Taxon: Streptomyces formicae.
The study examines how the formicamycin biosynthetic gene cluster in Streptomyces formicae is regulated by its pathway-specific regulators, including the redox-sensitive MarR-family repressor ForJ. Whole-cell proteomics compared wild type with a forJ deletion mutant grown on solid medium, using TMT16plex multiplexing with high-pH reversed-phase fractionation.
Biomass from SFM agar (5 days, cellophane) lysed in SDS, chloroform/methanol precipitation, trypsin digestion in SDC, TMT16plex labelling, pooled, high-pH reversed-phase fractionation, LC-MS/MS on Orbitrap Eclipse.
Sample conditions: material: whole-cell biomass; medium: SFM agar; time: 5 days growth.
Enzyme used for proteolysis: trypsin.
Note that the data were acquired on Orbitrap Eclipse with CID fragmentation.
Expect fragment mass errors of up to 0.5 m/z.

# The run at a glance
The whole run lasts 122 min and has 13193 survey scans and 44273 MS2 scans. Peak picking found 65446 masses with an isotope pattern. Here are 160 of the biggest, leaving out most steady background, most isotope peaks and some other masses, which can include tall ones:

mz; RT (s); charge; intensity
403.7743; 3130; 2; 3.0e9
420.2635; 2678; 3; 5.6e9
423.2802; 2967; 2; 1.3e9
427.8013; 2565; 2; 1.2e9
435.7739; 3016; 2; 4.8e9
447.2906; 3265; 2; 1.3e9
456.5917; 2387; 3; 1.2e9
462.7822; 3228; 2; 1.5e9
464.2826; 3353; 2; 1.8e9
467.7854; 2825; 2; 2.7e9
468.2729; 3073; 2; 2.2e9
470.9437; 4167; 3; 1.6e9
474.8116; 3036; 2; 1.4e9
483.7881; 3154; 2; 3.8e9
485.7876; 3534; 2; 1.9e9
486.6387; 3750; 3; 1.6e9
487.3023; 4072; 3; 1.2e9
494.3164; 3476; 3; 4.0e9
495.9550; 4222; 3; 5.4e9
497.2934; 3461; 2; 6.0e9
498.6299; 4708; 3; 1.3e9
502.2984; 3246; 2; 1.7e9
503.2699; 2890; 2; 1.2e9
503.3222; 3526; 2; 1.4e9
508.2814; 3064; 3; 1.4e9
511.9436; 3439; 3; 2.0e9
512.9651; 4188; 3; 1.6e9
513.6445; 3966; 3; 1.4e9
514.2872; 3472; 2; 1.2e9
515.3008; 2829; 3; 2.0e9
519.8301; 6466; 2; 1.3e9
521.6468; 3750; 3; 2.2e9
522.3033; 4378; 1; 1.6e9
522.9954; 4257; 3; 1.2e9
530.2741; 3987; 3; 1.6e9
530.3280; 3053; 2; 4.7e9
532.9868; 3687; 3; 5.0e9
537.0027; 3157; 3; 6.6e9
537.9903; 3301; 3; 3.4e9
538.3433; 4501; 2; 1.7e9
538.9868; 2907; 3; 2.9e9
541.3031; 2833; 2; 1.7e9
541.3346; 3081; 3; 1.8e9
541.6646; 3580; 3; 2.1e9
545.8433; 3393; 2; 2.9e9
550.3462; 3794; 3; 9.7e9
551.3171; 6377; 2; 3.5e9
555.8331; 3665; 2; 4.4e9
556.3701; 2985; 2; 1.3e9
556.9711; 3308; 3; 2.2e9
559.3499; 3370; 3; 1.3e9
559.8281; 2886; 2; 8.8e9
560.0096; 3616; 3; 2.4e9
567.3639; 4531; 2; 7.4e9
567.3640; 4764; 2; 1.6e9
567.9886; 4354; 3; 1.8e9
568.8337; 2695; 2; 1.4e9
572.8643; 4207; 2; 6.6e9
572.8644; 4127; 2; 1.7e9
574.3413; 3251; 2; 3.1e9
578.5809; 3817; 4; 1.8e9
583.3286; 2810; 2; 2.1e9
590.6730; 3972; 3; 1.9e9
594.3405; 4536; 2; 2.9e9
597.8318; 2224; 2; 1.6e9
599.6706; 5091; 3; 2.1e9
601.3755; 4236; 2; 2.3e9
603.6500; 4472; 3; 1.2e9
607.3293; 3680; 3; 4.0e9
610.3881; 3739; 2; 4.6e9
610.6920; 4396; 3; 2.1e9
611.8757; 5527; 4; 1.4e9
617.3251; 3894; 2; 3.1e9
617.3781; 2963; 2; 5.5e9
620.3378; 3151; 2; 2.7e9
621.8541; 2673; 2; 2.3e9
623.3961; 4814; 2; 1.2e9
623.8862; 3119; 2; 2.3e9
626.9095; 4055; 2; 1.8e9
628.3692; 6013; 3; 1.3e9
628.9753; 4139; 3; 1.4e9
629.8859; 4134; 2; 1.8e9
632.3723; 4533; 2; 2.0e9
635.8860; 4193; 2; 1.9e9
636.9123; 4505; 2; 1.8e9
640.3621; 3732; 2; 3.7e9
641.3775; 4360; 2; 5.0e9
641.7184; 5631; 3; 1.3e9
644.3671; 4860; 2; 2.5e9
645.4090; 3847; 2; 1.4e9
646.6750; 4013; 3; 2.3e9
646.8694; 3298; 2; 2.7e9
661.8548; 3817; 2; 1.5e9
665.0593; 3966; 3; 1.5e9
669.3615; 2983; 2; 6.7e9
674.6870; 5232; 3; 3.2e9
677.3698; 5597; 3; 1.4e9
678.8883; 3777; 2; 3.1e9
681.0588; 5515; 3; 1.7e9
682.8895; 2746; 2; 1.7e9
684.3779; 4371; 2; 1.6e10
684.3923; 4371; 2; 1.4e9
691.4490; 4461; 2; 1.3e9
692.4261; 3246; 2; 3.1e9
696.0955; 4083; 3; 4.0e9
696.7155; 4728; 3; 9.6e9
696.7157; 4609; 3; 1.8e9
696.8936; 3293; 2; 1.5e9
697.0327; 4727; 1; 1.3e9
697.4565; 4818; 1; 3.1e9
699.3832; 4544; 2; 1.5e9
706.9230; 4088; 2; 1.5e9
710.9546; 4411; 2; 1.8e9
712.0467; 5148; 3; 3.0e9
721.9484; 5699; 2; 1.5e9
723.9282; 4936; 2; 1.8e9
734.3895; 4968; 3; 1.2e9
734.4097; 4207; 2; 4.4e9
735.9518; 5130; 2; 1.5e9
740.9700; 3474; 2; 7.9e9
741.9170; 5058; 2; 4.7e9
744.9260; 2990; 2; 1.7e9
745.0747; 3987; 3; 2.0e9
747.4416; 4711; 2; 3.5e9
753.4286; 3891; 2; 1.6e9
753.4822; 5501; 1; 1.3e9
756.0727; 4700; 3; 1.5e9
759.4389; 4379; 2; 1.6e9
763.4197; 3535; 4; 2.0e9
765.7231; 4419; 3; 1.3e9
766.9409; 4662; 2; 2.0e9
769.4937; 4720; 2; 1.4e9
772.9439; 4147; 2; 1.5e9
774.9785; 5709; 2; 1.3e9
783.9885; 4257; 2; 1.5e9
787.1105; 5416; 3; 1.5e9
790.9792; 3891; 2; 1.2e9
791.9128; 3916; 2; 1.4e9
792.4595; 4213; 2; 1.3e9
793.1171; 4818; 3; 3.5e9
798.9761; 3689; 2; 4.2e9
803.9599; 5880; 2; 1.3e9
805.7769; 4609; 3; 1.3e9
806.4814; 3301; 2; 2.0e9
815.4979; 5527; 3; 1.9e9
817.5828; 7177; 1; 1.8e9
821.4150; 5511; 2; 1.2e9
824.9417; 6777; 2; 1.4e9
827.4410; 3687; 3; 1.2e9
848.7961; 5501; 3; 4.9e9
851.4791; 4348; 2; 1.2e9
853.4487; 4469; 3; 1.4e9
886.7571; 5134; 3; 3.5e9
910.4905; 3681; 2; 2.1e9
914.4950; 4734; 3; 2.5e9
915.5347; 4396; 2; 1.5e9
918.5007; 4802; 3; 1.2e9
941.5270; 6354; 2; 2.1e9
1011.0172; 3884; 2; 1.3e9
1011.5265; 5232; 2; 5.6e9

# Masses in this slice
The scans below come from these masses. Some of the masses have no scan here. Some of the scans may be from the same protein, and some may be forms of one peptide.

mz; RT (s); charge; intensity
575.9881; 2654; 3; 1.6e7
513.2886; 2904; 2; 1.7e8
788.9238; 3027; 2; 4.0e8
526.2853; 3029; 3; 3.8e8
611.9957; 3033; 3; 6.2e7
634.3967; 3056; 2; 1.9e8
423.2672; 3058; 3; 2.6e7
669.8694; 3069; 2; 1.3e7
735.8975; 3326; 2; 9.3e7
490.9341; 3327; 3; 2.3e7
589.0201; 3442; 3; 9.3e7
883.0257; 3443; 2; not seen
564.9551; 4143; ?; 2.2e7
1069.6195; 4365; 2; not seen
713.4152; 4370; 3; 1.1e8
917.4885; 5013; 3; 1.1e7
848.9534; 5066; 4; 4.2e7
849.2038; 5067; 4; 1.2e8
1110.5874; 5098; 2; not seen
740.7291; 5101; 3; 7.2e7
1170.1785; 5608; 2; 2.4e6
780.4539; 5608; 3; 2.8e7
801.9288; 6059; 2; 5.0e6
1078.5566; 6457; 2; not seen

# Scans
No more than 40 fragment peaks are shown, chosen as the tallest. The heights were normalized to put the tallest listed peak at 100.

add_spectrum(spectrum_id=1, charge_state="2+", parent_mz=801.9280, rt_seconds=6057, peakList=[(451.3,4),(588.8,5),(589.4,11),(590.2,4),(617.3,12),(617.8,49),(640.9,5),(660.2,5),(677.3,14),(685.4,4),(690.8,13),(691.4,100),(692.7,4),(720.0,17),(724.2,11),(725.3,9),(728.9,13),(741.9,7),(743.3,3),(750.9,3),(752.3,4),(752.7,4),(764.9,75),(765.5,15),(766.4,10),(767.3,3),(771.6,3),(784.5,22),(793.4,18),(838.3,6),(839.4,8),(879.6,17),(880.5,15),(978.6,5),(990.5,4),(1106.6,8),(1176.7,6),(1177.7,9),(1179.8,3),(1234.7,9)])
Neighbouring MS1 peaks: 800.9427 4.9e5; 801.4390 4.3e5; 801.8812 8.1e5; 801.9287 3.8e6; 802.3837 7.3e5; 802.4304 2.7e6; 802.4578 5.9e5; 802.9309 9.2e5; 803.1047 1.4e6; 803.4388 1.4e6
Possible identities:
1) [TMTpro]-LYAINPEAGFFG [very likely, 85%]
2) something else [long shot, 15%]
From: Phosphoenolpyruvate carboxykinase [GTP] (pckG, A0A291QF74)
What each peak is: y_7 (724.2) | b_4 (765.5) | b_4 isotope (766.4) | y_8 (838.3) | b_5 (879.6) | b_8 (1176.7)

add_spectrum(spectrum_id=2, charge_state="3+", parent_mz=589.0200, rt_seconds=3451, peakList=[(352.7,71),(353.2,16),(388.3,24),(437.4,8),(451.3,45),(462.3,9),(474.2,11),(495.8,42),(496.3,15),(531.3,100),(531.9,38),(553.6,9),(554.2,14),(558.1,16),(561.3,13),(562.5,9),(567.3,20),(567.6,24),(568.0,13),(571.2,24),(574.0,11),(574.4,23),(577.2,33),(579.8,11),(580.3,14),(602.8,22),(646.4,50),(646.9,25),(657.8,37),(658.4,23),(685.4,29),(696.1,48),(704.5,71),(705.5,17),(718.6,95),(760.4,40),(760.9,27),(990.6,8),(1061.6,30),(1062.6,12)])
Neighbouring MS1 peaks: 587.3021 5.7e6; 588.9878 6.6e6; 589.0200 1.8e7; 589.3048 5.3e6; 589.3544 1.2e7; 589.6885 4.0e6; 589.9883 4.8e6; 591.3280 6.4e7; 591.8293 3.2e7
Possible identities:
1) [TMTpro]-NGTGVTGVAPGVK[TMTpro] [very likely, 90%]
From: Secreted subtilisin-like protease (KY5_1732, A0A291Q4P7)
What each peak is: y_4 2+ (352.7) | y_5 2+ (388.3) | b_7-H2O 2+ (437.4) | y_1 (451.3) | b_8 2+ (495.8) | b_9 2+ (531.3) | b_3 (577.2) | b_10 2+ (580.3) | b_12 2+ (657.8) | y_4 (704.5) | y_4 isotope (705.5) | b_8 (990.6) | b_9 (1061.6) | b_9 isotope (1062.6)

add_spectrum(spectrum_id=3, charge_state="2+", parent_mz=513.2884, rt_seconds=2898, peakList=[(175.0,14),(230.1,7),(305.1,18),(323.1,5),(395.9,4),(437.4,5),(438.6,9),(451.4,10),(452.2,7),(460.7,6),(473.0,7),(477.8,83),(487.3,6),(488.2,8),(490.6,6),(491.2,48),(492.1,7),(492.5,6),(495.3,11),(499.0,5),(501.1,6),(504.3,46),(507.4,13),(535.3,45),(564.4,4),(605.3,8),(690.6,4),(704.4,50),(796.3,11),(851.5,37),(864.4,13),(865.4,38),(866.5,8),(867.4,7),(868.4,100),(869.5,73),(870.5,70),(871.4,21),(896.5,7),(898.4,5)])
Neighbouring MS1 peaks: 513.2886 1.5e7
Possible identities:
1) [TMTpro]-GEGGVFR [very likely, 95%]
From: Phosphoenolpyruvate carboxykinase [GTP] (pckG, A0A291QF74)
What each peak is: y_1 (175.0) | y_2-NH3 (305.1) | b_2 (491.2) | b_2 isotope (492.1) | precursor-H2O 2+ (504.3) | y_5 (535.3) | b_4 (605.3) | b_5 (704.4) | b_6 (851.5)

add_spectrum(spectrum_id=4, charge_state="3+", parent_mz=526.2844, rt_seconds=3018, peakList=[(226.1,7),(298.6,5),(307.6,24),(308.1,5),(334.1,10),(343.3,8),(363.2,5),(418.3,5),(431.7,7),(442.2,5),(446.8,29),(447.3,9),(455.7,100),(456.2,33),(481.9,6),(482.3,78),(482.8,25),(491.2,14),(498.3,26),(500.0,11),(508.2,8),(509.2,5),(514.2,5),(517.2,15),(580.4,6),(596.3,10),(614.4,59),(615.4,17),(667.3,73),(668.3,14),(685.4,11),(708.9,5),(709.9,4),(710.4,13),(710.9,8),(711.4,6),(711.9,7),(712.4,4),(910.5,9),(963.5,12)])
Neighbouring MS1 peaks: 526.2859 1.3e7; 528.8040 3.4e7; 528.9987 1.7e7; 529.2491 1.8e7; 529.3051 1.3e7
Possible identities:
1) [TMTpro]-YQAPQAPAVDGR [very likely, 90%]
From: Secreted subtilisin-like protease (KY5_1732, A0A291Q4P7)
What each peak is: y_6 2+ (307.6) | y_7-H2O 2+ or b_3 2+ (334.1) | y_7 2+ (343.3) | y_9-H2O 2+ or b_5 2+ (446.8) | y_9 2+ (455.7) | b_6 2+ (482.3) | y_10 2+ (491.2) | y_5 (517.2) | b_2 (596.3) | y_6 (614.4) | y_6 isotope (615.4) | b_3 (667.3) | b_3 isotope (668.3) | y_7 (685.4) | y_9 (910.5) | b_6 (963.5)

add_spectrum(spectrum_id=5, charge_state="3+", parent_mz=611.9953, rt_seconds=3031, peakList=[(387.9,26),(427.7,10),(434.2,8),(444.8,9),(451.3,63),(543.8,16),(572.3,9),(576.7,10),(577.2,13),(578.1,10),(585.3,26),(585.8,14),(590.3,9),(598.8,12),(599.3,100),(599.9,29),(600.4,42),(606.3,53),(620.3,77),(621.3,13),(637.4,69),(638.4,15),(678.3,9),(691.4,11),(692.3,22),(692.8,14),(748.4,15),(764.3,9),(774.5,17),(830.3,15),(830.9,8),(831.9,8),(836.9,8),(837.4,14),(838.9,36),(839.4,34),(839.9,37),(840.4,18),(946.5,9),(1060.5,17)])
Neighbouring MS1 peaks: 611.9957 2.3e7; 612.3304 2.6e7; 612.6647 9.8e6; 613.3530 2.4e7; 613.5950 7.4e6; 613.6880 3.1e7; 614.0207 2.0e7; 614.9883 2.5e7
Possible identities:
1) [TMTpro]-EADAGPTNHWK[TMTpro] [near certain, 99%]
From: Phosphoenolpyruvate carboxykinase [GTP] (pckG, A0A291QF74)
What each peak is: y_3 2+ (387.9) | b_1 (434.2) | y_4 2+ (444.8) | y_1 (451.3) | y_6 2+ (543.8) | y_7 2+ (572.3) | b_9-H2O 2+ (590.3) | b_9 2+ (599.3) | precursor-H2O 3+ (606.3) | b_3 (620.3) | b_3 isotope (621.3) | y_2 (637.4) | y_2 isotope (638.4) | b_4 (691.4) | b_5 (748.4) | y_3 (774.5) | b_7 (946.5) | b_8 (1060.5)

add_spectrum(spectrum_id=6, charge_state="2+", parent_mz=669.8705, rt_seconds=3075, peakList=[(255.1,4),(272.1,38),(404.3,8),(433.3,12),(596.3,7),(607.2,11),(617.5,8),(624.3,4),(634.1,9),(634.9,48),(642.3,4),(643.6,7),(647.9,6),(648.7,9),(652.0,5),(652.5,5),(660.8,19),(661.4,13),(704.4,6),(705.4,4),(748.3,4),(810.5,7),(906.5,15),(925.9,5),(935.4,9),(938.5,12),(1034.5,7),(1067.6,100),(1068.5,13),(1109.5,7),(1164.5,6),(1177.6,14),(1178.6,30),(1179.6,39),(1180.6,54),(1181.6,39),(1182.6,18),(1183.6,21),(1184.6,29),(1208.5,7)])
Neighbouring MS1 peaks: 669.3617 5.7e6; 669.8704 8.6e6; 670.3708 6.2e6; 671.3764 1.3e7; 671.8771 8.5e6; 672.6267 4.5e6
Possible identities:
1) [TMTpro]-QYTLQEPR [near certain, 99%]
From: Lipoprotein (KY5_6138, A0A291QI16)
What each peak is: y_2-NH3 (255.1) | y_2 (272.1) | b_1 (433.3) | b_2 (596.3) | y_5-H2O (624.3) | y_5 (642.3) | precursor-H2O 2+ (660.8) | b_4 (810.5) | y_7 (906.5) | b_5 (938.5) | b_6 (1067.6) | b_6 isotope (1068.5) | b_7 (1164.5)

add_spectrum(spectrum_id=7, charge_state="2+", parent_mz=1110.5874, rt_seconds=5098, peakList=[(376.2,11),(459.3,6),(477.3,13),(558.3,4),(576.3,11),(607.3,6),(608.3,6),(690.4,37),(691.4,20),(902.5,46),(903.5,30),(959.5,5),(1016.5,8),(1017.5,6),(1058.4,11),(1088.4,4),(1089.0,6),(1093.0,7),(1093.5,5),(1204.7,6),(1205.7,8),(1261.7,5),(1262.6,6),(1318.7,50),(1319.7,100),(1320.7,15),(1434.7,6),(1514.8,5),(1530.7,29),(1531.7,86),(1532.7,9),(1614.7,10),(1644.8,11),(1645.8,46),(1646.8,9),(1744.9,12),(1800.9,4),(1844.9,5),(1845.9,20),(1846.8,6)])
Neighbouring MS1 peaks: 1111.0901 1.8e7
Possible identities:
1) [TMTpro]-ATVNPDGGPQSSVVWFVR [near certain, 99%]
From: Putative oxidoreductase (KY5_6139, A0A291QI11)
What each peak is: b_1 (376.2) | b_2-H2O (459.3) | b_2 (477.3) | b_3-H2O (558.3) | b_3 (576.3) | y_4 (607.3) | b_4 (690.4) | b_4 isotope (691.4) | b_6 (902.5) | b_6 isotope (903.5) | b_7 (959.5) | b_8 (1016.5) | b_8 isotope (1017.5) | y_10 (1204.7) | y_11 (1261.7) | y_12 (1318.7) | b_13 (1514.8) | y_14 (1530.7) | y_15 (1644.8) | y_17 (1844.9)

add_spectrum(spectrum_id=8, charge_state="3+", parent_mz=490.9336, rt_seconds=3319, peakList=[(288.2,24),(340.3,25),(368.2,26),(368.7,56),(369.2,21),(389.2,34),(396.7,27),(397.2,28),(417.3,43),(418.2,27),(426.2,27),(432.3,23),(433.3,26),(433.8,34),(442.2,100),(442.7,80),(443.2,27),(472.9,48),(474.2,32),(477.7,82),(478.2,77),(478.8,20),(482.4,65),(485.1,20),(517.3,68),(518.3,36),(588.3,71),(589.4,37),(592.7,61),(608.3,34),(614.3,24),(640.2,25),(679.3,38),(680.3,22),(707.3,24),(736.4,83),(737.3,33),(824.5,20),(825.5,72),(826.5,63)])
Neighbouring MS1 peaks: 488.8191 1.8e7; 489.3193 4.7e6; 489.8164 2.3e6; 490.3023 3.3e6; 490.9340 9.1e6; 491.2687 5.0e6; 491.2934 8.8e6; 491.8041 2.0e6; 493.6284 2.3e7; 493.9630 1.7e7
Possible identities:
1) [TMTpro]-SSEAGFAQTIR [near certain, 99%]
From: Secreted subtilisin-like protease (KY5_1732, A0A291Q4P7)
What each peak is: y_2 (288.2) | b_4 2+ (340.3) | y_6 2+ (368.2) | y_3 (389.2) | y_7 2+ (397.2) | y_8 2+ (432.3) | b_6-H2O 2+ (433.3) | b_6 2+ (442.2) | b_7 2+ (477.7) | precursor-H2O 3+ (485.1) | y_4 (517.3) | y_5 (588.3) | y_5 isotope (589.4) | b_9 2+ (592.7) | b_3 (608.3) | b_4 (679.3) | b_4 isotope (680.3) | b_5 (736.4) | b_5 isotope (737.3)

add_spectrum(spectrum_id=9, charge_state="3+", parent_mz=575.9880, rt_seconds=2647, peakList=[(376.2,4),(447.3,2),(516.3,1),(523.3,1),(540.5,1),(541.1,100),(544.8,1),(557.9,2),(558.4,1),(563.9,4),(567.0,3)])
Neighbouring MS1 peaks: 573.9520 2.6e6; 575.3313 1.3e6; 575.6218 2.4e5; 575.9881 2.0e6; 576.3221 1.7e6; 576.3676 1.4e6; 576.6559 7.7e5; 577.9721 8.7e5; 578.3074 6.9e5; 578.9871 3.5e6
Possible identities: no confident match

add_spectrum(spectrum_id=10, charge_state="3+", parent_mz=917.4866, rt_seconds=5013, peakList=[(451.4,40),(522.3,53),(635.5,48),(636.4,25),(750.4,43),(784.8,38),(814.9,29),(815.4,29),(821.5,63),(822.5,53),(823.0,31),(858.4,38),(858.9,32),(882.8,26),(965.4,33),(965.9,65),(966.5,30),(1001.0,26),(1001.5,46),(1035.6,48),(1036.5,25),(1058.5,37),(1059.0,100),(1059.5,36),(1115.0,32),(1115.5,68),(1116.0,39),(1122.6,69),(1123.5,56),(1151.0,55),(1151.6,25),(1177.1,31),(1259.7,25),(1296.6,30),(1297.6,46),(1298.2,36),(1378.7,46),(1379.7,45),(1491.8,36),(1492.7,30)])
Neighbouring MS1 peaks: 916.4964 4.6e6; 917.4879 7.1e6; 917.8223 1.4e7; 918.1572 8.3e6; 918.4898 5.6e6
Possible identities:
1) [TMTpro]-NTWTVEEVDLHSDVADLAK[TMTpro] [near certain, 99%]
From: Ribonucleoside-diphosphate reductase subunit beta (KY5_5350c, A0A291QFN3)
What each peak is: y_1 (451.4) | y_2 (522.3) | y_3 (635.5) | y_3 isotope (636.4) | y_4 (750.4) | b_11 2+ (814.9) | y_5 (821.5) | y_13 2+ or b_12 2+ (858.4) | b_14 2+ (965.9) | b_15 2+ (1001.0) | y_7 (1035.6) | y_7 isotope (1036.5) | b_16 2+ (1059.0) | b_17 2+ (1115.5) | y_17 2+ (1116.0) | y_8 (1122.6) | y_8 isotope (1123.5) | b_18 2+ (1151.0) | y_9 (1259.7) | b_9 (1378.7) | b_9 isotope (1379.7) | b_10 (1491.8) | b_10 isotope (1492.7)

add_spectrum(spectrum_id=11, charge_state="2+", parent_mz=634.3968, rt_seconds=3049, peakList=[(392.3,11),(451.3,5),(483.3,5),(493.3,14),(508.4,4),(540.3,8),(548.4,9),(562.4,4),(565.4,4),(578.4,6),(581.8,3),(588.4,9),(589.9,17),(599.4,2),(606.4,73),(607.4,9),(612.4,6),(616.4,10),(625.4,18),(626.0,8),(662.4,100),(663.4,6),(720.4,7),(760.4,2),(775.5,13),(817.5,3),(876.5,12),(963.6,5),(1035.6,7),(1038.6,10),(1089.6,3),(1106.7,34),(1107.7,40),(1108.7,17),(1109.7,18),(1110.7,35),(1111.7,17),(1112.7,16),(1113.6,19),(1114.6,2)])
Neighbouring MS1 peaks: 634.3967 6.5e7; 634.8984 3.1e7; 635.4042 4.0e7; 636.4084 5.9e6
Possible identities:
1) [TMTpro]-STLPGGK[TMTpro] [near certain, 99%]
From: Secreted subtilisin-like protease (KY5_1732, A0A291Q4P7)
What each peak is: b_1 (392.3) | y_1 (451.3) | b_2 (493.3) | y_2 (508.4) | y_3-NH3 (548.4) | y_3 (565.4) | a_3 (578.4) | b_3-H2O (588.4) | b_3 (606.4) | b_3 isotope (607.4) | precursor-H2O 2+ (625.4) | y_4 (662.4) | y_4 isotope (663.4) | b_5 (760.4) | y_5 (775.5) | b_6 (817.5) | y_6 (876.5)

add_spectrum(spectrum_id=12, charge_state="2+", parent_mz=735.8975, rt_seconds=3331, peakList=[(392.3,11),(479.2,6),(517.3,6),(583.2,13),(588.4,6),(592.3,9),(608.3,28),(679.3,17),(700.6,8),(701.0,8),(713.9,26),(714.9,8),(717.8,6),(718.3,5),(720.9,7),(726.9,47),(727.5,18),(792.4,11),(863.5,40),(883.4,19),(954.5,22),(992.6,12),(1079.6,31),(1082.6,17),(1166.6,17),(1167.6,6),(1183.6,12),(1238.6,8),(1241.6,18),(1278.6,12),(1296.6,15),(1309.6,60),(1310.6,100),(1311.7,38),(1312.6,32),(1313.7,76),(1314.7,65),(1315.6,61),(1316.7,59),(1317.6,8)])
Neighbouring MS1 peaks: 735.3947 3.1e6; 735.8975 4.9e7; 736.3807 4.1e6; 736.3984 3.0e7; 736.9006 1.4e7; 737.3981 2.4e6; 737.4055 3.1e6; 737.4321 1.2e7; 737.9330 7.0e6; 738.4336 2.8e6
The same neutral mass as scan 8, in a different charge state and at about the same time. Recurring here: that scan's b_3, b_4, y_4 and y_5.
Possible identities:
1) [TMTpro]-SSEAGFAQTIR [near certain, 99%]
From: Secreted subtilisin-like protease (KY5_1732, A0A291Q4P7)
What each peak is: b_1 (392.3) | b_2 (479.2) | y_4 (517.3) | y_5 (588.4) | b_3 (608.3) | b_4 (679.3) | precursor-H2O 2+ (726.9) | y_7 (792.4) | y_8 (863.5) | b_6 (883.4) | b_7 (954.5) | y_9 (992.6) | y_10 (1079.6) | b_8 (1082.6) | b_9-NH3 (1166.6) | b_9-NH3 isotope (1167.6) | b_9 (1183.6) | b_10-H2O (1278.6) | b_10 (1296.6)

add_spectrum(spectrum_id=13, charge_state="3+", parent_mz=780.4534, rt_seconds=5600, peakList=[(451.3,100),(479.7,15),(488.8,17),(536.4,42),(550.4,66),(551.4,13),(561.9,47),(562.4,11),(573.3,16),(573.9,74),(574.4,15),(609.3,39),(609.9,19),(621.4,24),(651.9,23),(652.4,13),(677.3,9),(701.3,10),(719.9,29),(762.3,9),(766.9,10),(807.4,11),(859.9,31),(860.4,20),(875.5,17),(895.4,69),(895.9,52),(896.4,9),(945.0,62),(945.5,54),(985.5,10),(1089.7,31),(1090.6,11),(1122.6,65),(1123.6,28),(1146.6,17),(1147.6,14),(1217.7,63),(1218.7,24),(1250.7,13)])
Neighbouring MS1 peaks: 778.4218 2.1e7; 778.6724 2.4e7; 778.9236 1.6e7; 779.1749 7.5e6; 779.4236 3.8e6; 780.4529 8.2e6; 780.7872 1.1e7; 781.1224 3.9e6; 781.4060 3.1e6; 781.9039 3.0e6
Possible identities:
1) [TMTpro]-SVDAVVTLGAPFADAAVK[TMTpro] [near certain, 99%]
From: Inositol transport system sugar-binding protein (KY5_6626, A0A291QJK5)
What each peak is: y_1 (451.3) | b_7 2+ (488.8) | y_2 (550.4) | y_2 isotope (551.4) | y_8 2+ (561.9) | b_9 2+ (573.9) | b_10 2+ (609.3) | y_3 (621.4) | b_4 (677.3) | b_13 2+ (766.9) | y_5 (807.4) | b_15 2+ (859.9) | b_6 (875.5) | b_16 2+ (895.4) | b_17 2+ (945.0) | b_8 (1089.7) | b_8 isotope (1090.6) | y_8 (1122.6) | y_8 isotope (1123.6) | b_9 (1146.6) | b_9 isotope (1147.6) | b_10 (1217.7) | b_10 isotope (1218.7) | y_10 (1250.7)

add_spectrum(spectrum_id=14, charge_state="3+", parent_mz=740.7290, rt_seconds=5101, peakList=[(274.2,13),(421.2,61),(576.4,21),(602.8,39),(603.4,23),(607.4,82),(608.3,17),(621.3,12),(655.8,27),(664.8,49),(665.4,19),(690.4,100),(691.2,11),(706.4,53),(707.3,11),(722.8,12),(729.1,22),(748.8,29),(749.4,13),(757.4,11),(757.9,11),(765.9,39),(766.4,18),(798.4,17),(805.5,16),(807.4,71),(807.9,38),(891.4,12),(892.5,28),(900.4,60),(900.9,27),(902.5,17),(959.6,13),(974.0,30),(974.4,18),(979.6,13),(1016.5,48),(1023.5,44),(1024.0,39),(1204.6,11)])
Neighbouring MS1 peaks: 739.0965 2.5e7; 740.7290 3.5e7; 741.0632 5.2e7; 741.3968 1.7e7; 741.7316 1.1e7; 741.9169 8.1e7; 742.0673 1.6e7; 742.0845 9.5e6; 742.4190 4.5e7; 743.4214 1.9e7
The same neutral mass as scan 7, in a different charge state and at about the same time. The peaks in common include scan 7's b_3, b_4, b_6, b_7, b_8, y_4 and y_10.
Possible identities:
1) [TMTpro]-ATVNPDGGPQSSVVWFVR [near certain, 99%]
From: Putative oxidoreductase (KY5_6139, A0A291QI11)
What each peak is: y_2 (274.2) | y_3 (421.2) | b_3 (576.4) | y_10 2+ (602.8) | y_4 (607.4) | y_4 isotope (608.3) | b_10 2+ (621.3) | b_11-H2O 2+ (655.8) | b_11 2+ (664.8) | b_4 (690.4) | b_4 isotope (691.2) | y_5 (706.4) | y_5 isotope (707.3) | b_13-H2O 2+ (748.8) | b_13 2+ (757.9) | y_14 2+ (765.9) | b_14-H2O 2+ (798.4) | y_6 (805.5) | b_14 2+ (807.4) | b_15-H2O 2+ (891.4) | y_7 (892.5) | b_15 2+ (900.4) | b_6 (902.5) | b_7 (959.6) | b_16 2+ (974.0) | y_8 (979.6) | b_8 (1016.5) | b_17 2+ (1023.5) | y_10 (1204.6)

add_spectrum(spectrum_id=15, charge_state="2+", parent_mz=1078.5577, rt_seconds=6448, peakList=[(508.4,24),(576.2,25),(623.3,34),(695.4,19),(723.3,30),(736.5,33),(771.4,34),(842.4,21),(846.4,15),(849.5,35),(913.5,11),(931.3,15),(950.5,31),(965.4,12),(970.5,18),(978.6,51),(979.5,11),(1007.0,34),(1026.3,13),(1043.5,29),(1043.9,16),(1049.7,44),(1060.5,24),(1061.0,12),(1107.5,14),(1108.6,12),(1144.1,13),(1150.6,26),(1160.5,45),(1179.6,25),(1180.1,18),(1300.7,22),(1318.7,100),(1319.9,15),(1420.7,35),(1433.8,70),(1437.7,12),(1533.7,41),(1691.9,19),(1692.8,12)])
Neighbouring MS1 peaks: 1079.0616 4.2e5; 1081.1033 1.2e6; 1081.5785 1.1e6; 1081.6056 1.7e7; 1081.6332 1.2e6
Possible identities:
1) [Acetyl]-TLFDGFDPATAELLDGK[TMTpro] [near certain, 99%]
From: Putative oxidoreductase (KY5_6139, A0A291QI11)
What each peak is: y_2 (508.4) | b_5 (576.2) | y_3 (623.3) | a_6 (695.4) | b_6 (723.3) | y_4 (736.5) | y_5 (849.5) | y_15 2+ (950.5) | y_6 (978.6) | y_6 isotope (979.5) | y_16 2+ (1007.0) | y_7 (1049.7) | b_10 (1107.5) | b_10 isotope (1108.6) | y_8 (1150.6) | b_11-H2O (1160.5) | y_10-H2O (1300.7) | y_10 (1318.7) | y_10 isotope (1319.9) | b_13 (1420.7) | y_11 (1433.8) | b_14 (1533.7)

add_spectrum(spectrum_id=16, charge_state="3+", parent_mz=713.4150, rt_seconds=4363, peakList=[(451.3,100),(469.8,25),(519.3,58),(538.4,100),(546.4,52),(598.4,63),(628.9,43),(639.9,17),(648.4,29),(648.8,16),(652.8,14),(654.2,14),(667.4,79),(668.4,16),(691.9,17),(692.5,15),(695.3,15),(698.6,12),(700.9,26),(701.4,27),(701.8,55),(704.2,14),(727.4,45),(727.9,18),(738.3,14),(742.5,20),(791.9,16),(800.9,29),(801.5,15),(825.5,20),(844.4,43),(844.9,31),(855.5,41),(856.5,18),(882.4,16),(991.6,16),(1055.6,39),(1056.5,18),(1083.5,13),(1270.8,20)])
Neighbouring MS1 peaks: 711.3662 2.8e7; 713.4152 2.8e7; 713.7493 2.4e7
Possible identities:
1) [TMTpro]-AGIPVITVNSGSAESK[TMTpro] [near certain, 99%]
From: Inositol transport system sugar-binding protein (KY5_6626, A0A291QJK5)
What each peak is: y_1 (451.3) | b_8-H2O 2+ (519.3) | y_2 (538.4) | b_3 (546.4) | b_10 2+ (628.9) | b_11-H2O 2+ (648.4) | y_3 (667.4) | y_3 isotope (668.4) | b_12-H2O 2+ (691.9) | b_12 2+ (701.4) | b_13-H2O 2+ (727.4) | y_4 (738.3) | b_5 (742.5) | b_14-H2O 2+ (791.9) | b_14 2+ (800.9) | y_5 (825.5) | b_15 2+ (844.4) | b_6 (855.5) | b_6 isotope (856.5) | y_6 (882.4) | b_8 (1055.6) | b_8 isotope (1056.5) | y_8 (1083.5)

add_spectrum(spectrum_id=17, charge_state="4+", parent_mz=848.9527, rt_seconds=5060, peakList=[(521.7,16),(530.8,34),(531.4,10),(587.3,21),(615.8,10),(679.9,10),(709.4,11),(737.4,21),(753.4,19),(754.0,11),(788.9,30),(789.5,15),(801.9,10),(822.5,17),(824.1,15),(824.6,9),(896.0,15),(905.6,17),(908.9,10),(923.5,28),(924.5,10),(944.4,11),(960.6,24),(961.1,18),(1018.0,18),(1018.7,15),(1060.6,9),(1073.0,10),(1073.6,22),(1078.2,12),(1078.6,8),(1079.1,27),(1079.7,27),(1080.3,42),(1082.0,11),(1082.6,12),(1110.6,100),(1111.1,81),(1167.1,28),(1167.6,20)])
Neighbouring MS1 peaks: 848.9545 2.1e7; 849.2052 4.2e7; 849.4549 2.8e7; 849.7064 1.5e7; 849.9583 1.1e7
Possible identities:
1) [TMTpro]-EFGALTHIGQDETIAGEAVGEELNK[TMTpro]R [near certain, 99%]
From: Inositol transport system sugar-binding protein (KY5_6626, A0A291QJK5)
What each peak is: b_7 2+ (530.8) | b_8 2+ (587.3) | b_10 2+ (679.9) | b_4 (709.4) | b_11 2+ (737.4) | y_11 2+ (753.4) | y_12 2+ (788.9) | b_12 2+ (801.9) | b_5 (822.5) | y_14 2+ (896.0) | b_6-H2O (905.6) | b_14 2+ (908.9) | b_6 (923.5) | b_6 isotope (924.5) | b_15 2+ (944.4) | y_15 2+ (960.6) | y_16 2+ (1018.0) | b_7 (1060.6) | y_17 2+ (1082.0) | y_18 2+ (1110.6) | y_19 2+ (1167.1)

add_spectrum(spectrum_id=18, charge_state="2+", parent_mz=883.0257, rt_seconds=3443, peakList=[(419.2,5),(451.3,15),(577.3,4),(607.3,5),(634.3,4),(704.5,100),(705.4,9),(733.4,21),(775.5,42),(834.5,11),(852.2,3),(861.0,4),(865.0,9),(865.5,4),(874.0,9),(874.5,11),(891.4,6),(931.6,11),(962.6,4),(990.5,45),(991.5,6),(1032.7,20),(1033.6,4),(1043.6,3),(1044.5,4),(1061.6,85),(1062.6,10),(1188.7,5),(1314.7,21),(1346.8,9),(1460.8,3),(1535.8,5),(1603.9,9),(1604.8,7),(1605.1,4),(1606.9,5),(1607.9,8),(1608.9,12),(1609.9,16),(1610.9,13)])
Same neutral mass as scan 2, in a different charge state and at about the same time. Shared peaks include that scan's b_3, b_8, b_9, y_1 and y_4.
Possible identities:
1) [TMTpro]-NGTGVTGVAPGVK[TMTpro] [near certain, 99%]
From: Secreted subtilisin-like protease (KY5_1732, A0A291Q4P7)
What each peak is: b_1 (419.2) | y_1 (451.3) | b_3 (577.3) | y_3 (607.3) | b_4 (634.3) | y_4 (704.5) | b_5 (733.4) | y_5 (775.5) | b_6 (834.5) | precursor-H2O 2+ (874.0) | b_7 (891.4) | y_7 (931.6) | a_8 (962.6) | b_8 (990.5) | b_8 isotope (991.5) | y_8 (1032.7) | b_9-H2O (1043.6) | b_9-NH3 (1044.5) | b_9 (1061.6) | b_9 isotope (1062.6) | y_10 (1188.7) | b_12 (1314.7) | y_12 (1346.8)

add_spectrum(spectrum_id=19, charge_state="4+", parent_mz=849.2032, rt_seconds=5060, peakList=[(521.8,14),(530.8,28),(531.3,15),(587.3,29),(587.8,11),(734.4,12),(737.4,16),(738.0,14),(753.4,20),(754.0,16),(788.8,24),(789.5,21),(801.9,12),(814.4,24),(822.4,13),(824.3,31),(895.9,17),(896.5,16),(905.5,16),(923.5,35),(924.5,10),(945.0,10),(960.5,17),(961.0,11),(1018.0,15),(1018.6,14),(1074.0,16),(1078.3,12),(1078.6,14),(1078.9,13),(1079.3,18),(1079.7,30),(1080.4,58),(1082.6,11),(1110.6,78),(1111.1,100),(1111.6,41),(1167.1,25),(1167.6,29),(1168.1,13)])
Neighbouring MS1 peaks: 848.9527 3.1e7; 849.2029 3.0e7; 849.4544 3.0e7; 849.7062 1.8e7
Possible identities:
1) [TMTpro]-EFGALTHIGQDETIAGEAVGEELNK[TMTpro]R as its M+1 isotope [likely, 75%]
2) [TMTpro]-EFGALTHIGQDETIAGEAVGEELN[Deamidated]K[TMTpro]R [long shot, 10%]
3) something else [long shot, 15%]
From: Inositol transport system sugar-binding protein (KY5_6626, A0A291QJK5)
What each peak is, assuming the first: b_7 2+ (530.8) | b_8 2+ (587.3) | b_11 2+ (737.4) | y_11 2+ (753.4) | b_12 2+ (801.9) | b_5 (822.4) | y_20 3+ (824.3) | y_14 2+ (896.5) | b_6-H2O (905.5) | b_6 (923.5) | b_6 isotope (924.5) | b_15 2+ (945.0) | y_15 2+ (960.5) | y_16 2+ (1018.0) | y_18 2+ (1111.1) | y_19 2+ (1167.6)

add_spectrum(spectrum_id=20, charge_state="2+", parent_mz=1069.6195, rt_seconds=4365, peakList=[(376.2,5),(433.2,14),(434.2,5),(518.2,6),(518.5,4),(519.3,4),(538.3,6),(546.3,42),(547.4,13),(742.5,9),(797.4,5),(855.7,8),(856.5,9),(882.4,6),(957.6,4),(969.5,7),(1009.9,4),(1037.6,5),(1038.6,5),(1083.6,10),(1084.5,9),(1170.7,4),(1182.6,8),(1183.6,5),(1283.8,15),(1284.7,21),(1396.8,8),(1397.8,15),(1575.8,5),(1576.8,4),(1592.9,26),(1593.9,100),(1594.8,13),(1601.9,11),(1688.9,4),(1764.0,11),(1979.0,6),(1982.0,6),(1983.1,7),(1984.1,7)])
Same neutral mass as scan 16, in a different charge state and at about the same time. Shared peaks include that scan's b_3, b_5, b_6, y_2, y_6 and y_8.
Possible identities:
1) [TMTpro]-AGIPVITVNSGSAESK[TMTpro] [near certain, 99%]
From: Inositol transport system sugar-binding protein (KY5_6626, A0A291QJK5)
What each peak is: b_1 (376.2) | b_2 (433.2) | a_3 (518.2) | y_2 (538.3) | b_3 (546.3) | b_3 isotope (547.4) | b_5 (742.5) | y_13 2+ (797.4) | b_6 (855.7) | y_6 (882.4) | y_7 (969.5) | b_8-H2O (1037.6) | b_8-NH3 (1038.6) | y_8 (1083.6) | y_9 (1182.6) | y_9 isotope (1183.6) | y_10 (1283.8) | y_11 (1396.8) | y_13-NH3 (1575.8) | y_13-NH3 isotope (1576.8) | y_13 (1592.9) | y_14-NH3 (1688.9)

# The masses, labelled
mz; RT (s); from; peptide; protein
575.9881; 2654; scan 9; unknown; -
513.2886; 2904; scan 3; [TMTpro]-GEGGVFR; pckG
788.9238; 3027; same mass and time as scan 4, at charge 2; [TMTpro]-YQAPQAPAVDGR; Secreted subtilisin-like protease (A0A291Q4P7)
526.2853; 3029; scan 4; [TMTpro]-YQAPQAPAVDGR; Secreted subtilisin-like protease (A0A291Q4P7)
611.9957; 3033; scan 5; [TMTpro]-EADAGPTNHWK[TMTpro]; pckG
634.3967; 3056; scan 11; [TMTpro]-STLPGGK[TMTpro]; Secreted subtilisin-like protease (A0A291Q4P7)
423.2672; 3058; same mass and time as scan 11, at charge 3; [TMTpro]-STLPGGK[TMTpro]; Secreted subtilisin-like protease (A0A291Q4P7)
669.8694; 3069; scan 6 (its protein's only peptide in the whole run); [TMTpro]-QYTLQEPR; Lipoprotein (A0A291QI16) (rests on one peptide)
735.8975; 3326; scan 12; [TMTpro]-SSEAGFAQTIR; Secreted subtilisin-like protease (A0A291Q4P7)
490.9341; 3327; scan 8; [TMTpro]-SSEAGFAQTIR; Secreted subtilisin-like protease (A0A291Q4P7)
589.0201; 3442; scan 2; [TMTpro]-NGTGVTGVAPGVK[TMTpro]; Secreted subtilisin-like protease (A0A291Q4P7)
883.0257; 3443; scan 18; [TMTpro]-NGTGVTGVAPGVK[TMTpro]; Secreted subtilisin-like protease (A0A291Q4P7)
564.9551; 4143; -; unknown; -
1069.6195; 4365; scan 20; [TMTpro]-AGIPVITVNSGSAESK[TMTpro]; Inositol transport system sugar-binding protein (A0A291QJK5)
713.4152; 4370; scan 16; [TMTpro]-AGIPVITVNSGSAESK[TMTpro]; Inositol transport system sugar-binding protein (A0A291QJK5)
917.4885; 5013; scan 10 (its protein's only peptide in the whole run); [TMTpro]-NTWTVEEVDLHSDVADLAK[TMTpro]; Ribonucleoside-diphosphate reductase subunit beta (A0A291QFN3) (rests on one peptide)
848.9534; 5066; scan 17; [TMTpro]-EFGALTHIGQDETIAGEAVGEELNK[TMTpro]R; Inositol transport system sugar-binding protein (A0A291QJK5)
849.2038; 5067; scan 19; [TMTpro]-EFGALTHIGQDETIAGEAVGEELNK[TMTpro]R as its M+1 isotope (modification uncertain); Inositol transport system sugar-binding protein (A0A291QJK5)
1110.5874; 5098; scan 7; [TMTpro]-ATVNPDGGPQSSVVWFVR; Putative oxidoreductase (A0A291QI11)
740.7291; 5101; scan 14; [TMTpro]-ATVNPDGGPQSSVVWFVR; Putative oxidoreductase (A0A291QI11)
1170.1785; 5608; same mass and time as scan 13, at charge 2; [TMTpro]-SVDAVVTLGAPFADAAVK[TMTpro]; Inositol transport system sugar-binding protein (A0A291QJK5)
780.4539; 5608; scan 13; [TMTpro]-SVDAVVTLGAPFADAAVK[TMTpro]; Inositol transport system sugar-binding protein (A0A291QJK5)
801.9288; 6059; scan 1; [TMTpro]-LYAINPEAGFFG; pckG
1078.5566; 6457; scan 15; [Acetyl]-TLFDGFDPATAELLDGK[TMTpro]; Putative oxidoreductase (A0A291QI11)

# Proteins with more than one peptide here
- Scans 1, 3 and 5: 3 peptides of Phosphoenolpyruvate carboxykinase [GTP] (pckG, A0A291QF74). These scans cover residues 95-105, 119-125 and 316-327 of its 620 residues.
- Scans 2, 4, 8, 11, 12 and 18: 4 peptides of Secreted subtilisin-like protease (KY5_1732, A0A291Q4P7). These scans cover residues 101-111, 247-259, 415-426 and 429-435 of its 520 residues.
- Scans 7, 14 and 15: 2 peptides of Putative oxidoreductase (KY5_6139, A0A291QI11). These scans cover residues 2-18 and 24-41 of its 133 residues.
- Scans 13, 16, 17, 19 and 20: 3 peptides of Inositol transport system sugar-binding protein (KY5_6626, A0A291QJK5). These scans cover residues 133-174 and 232-249 of its 337 residues.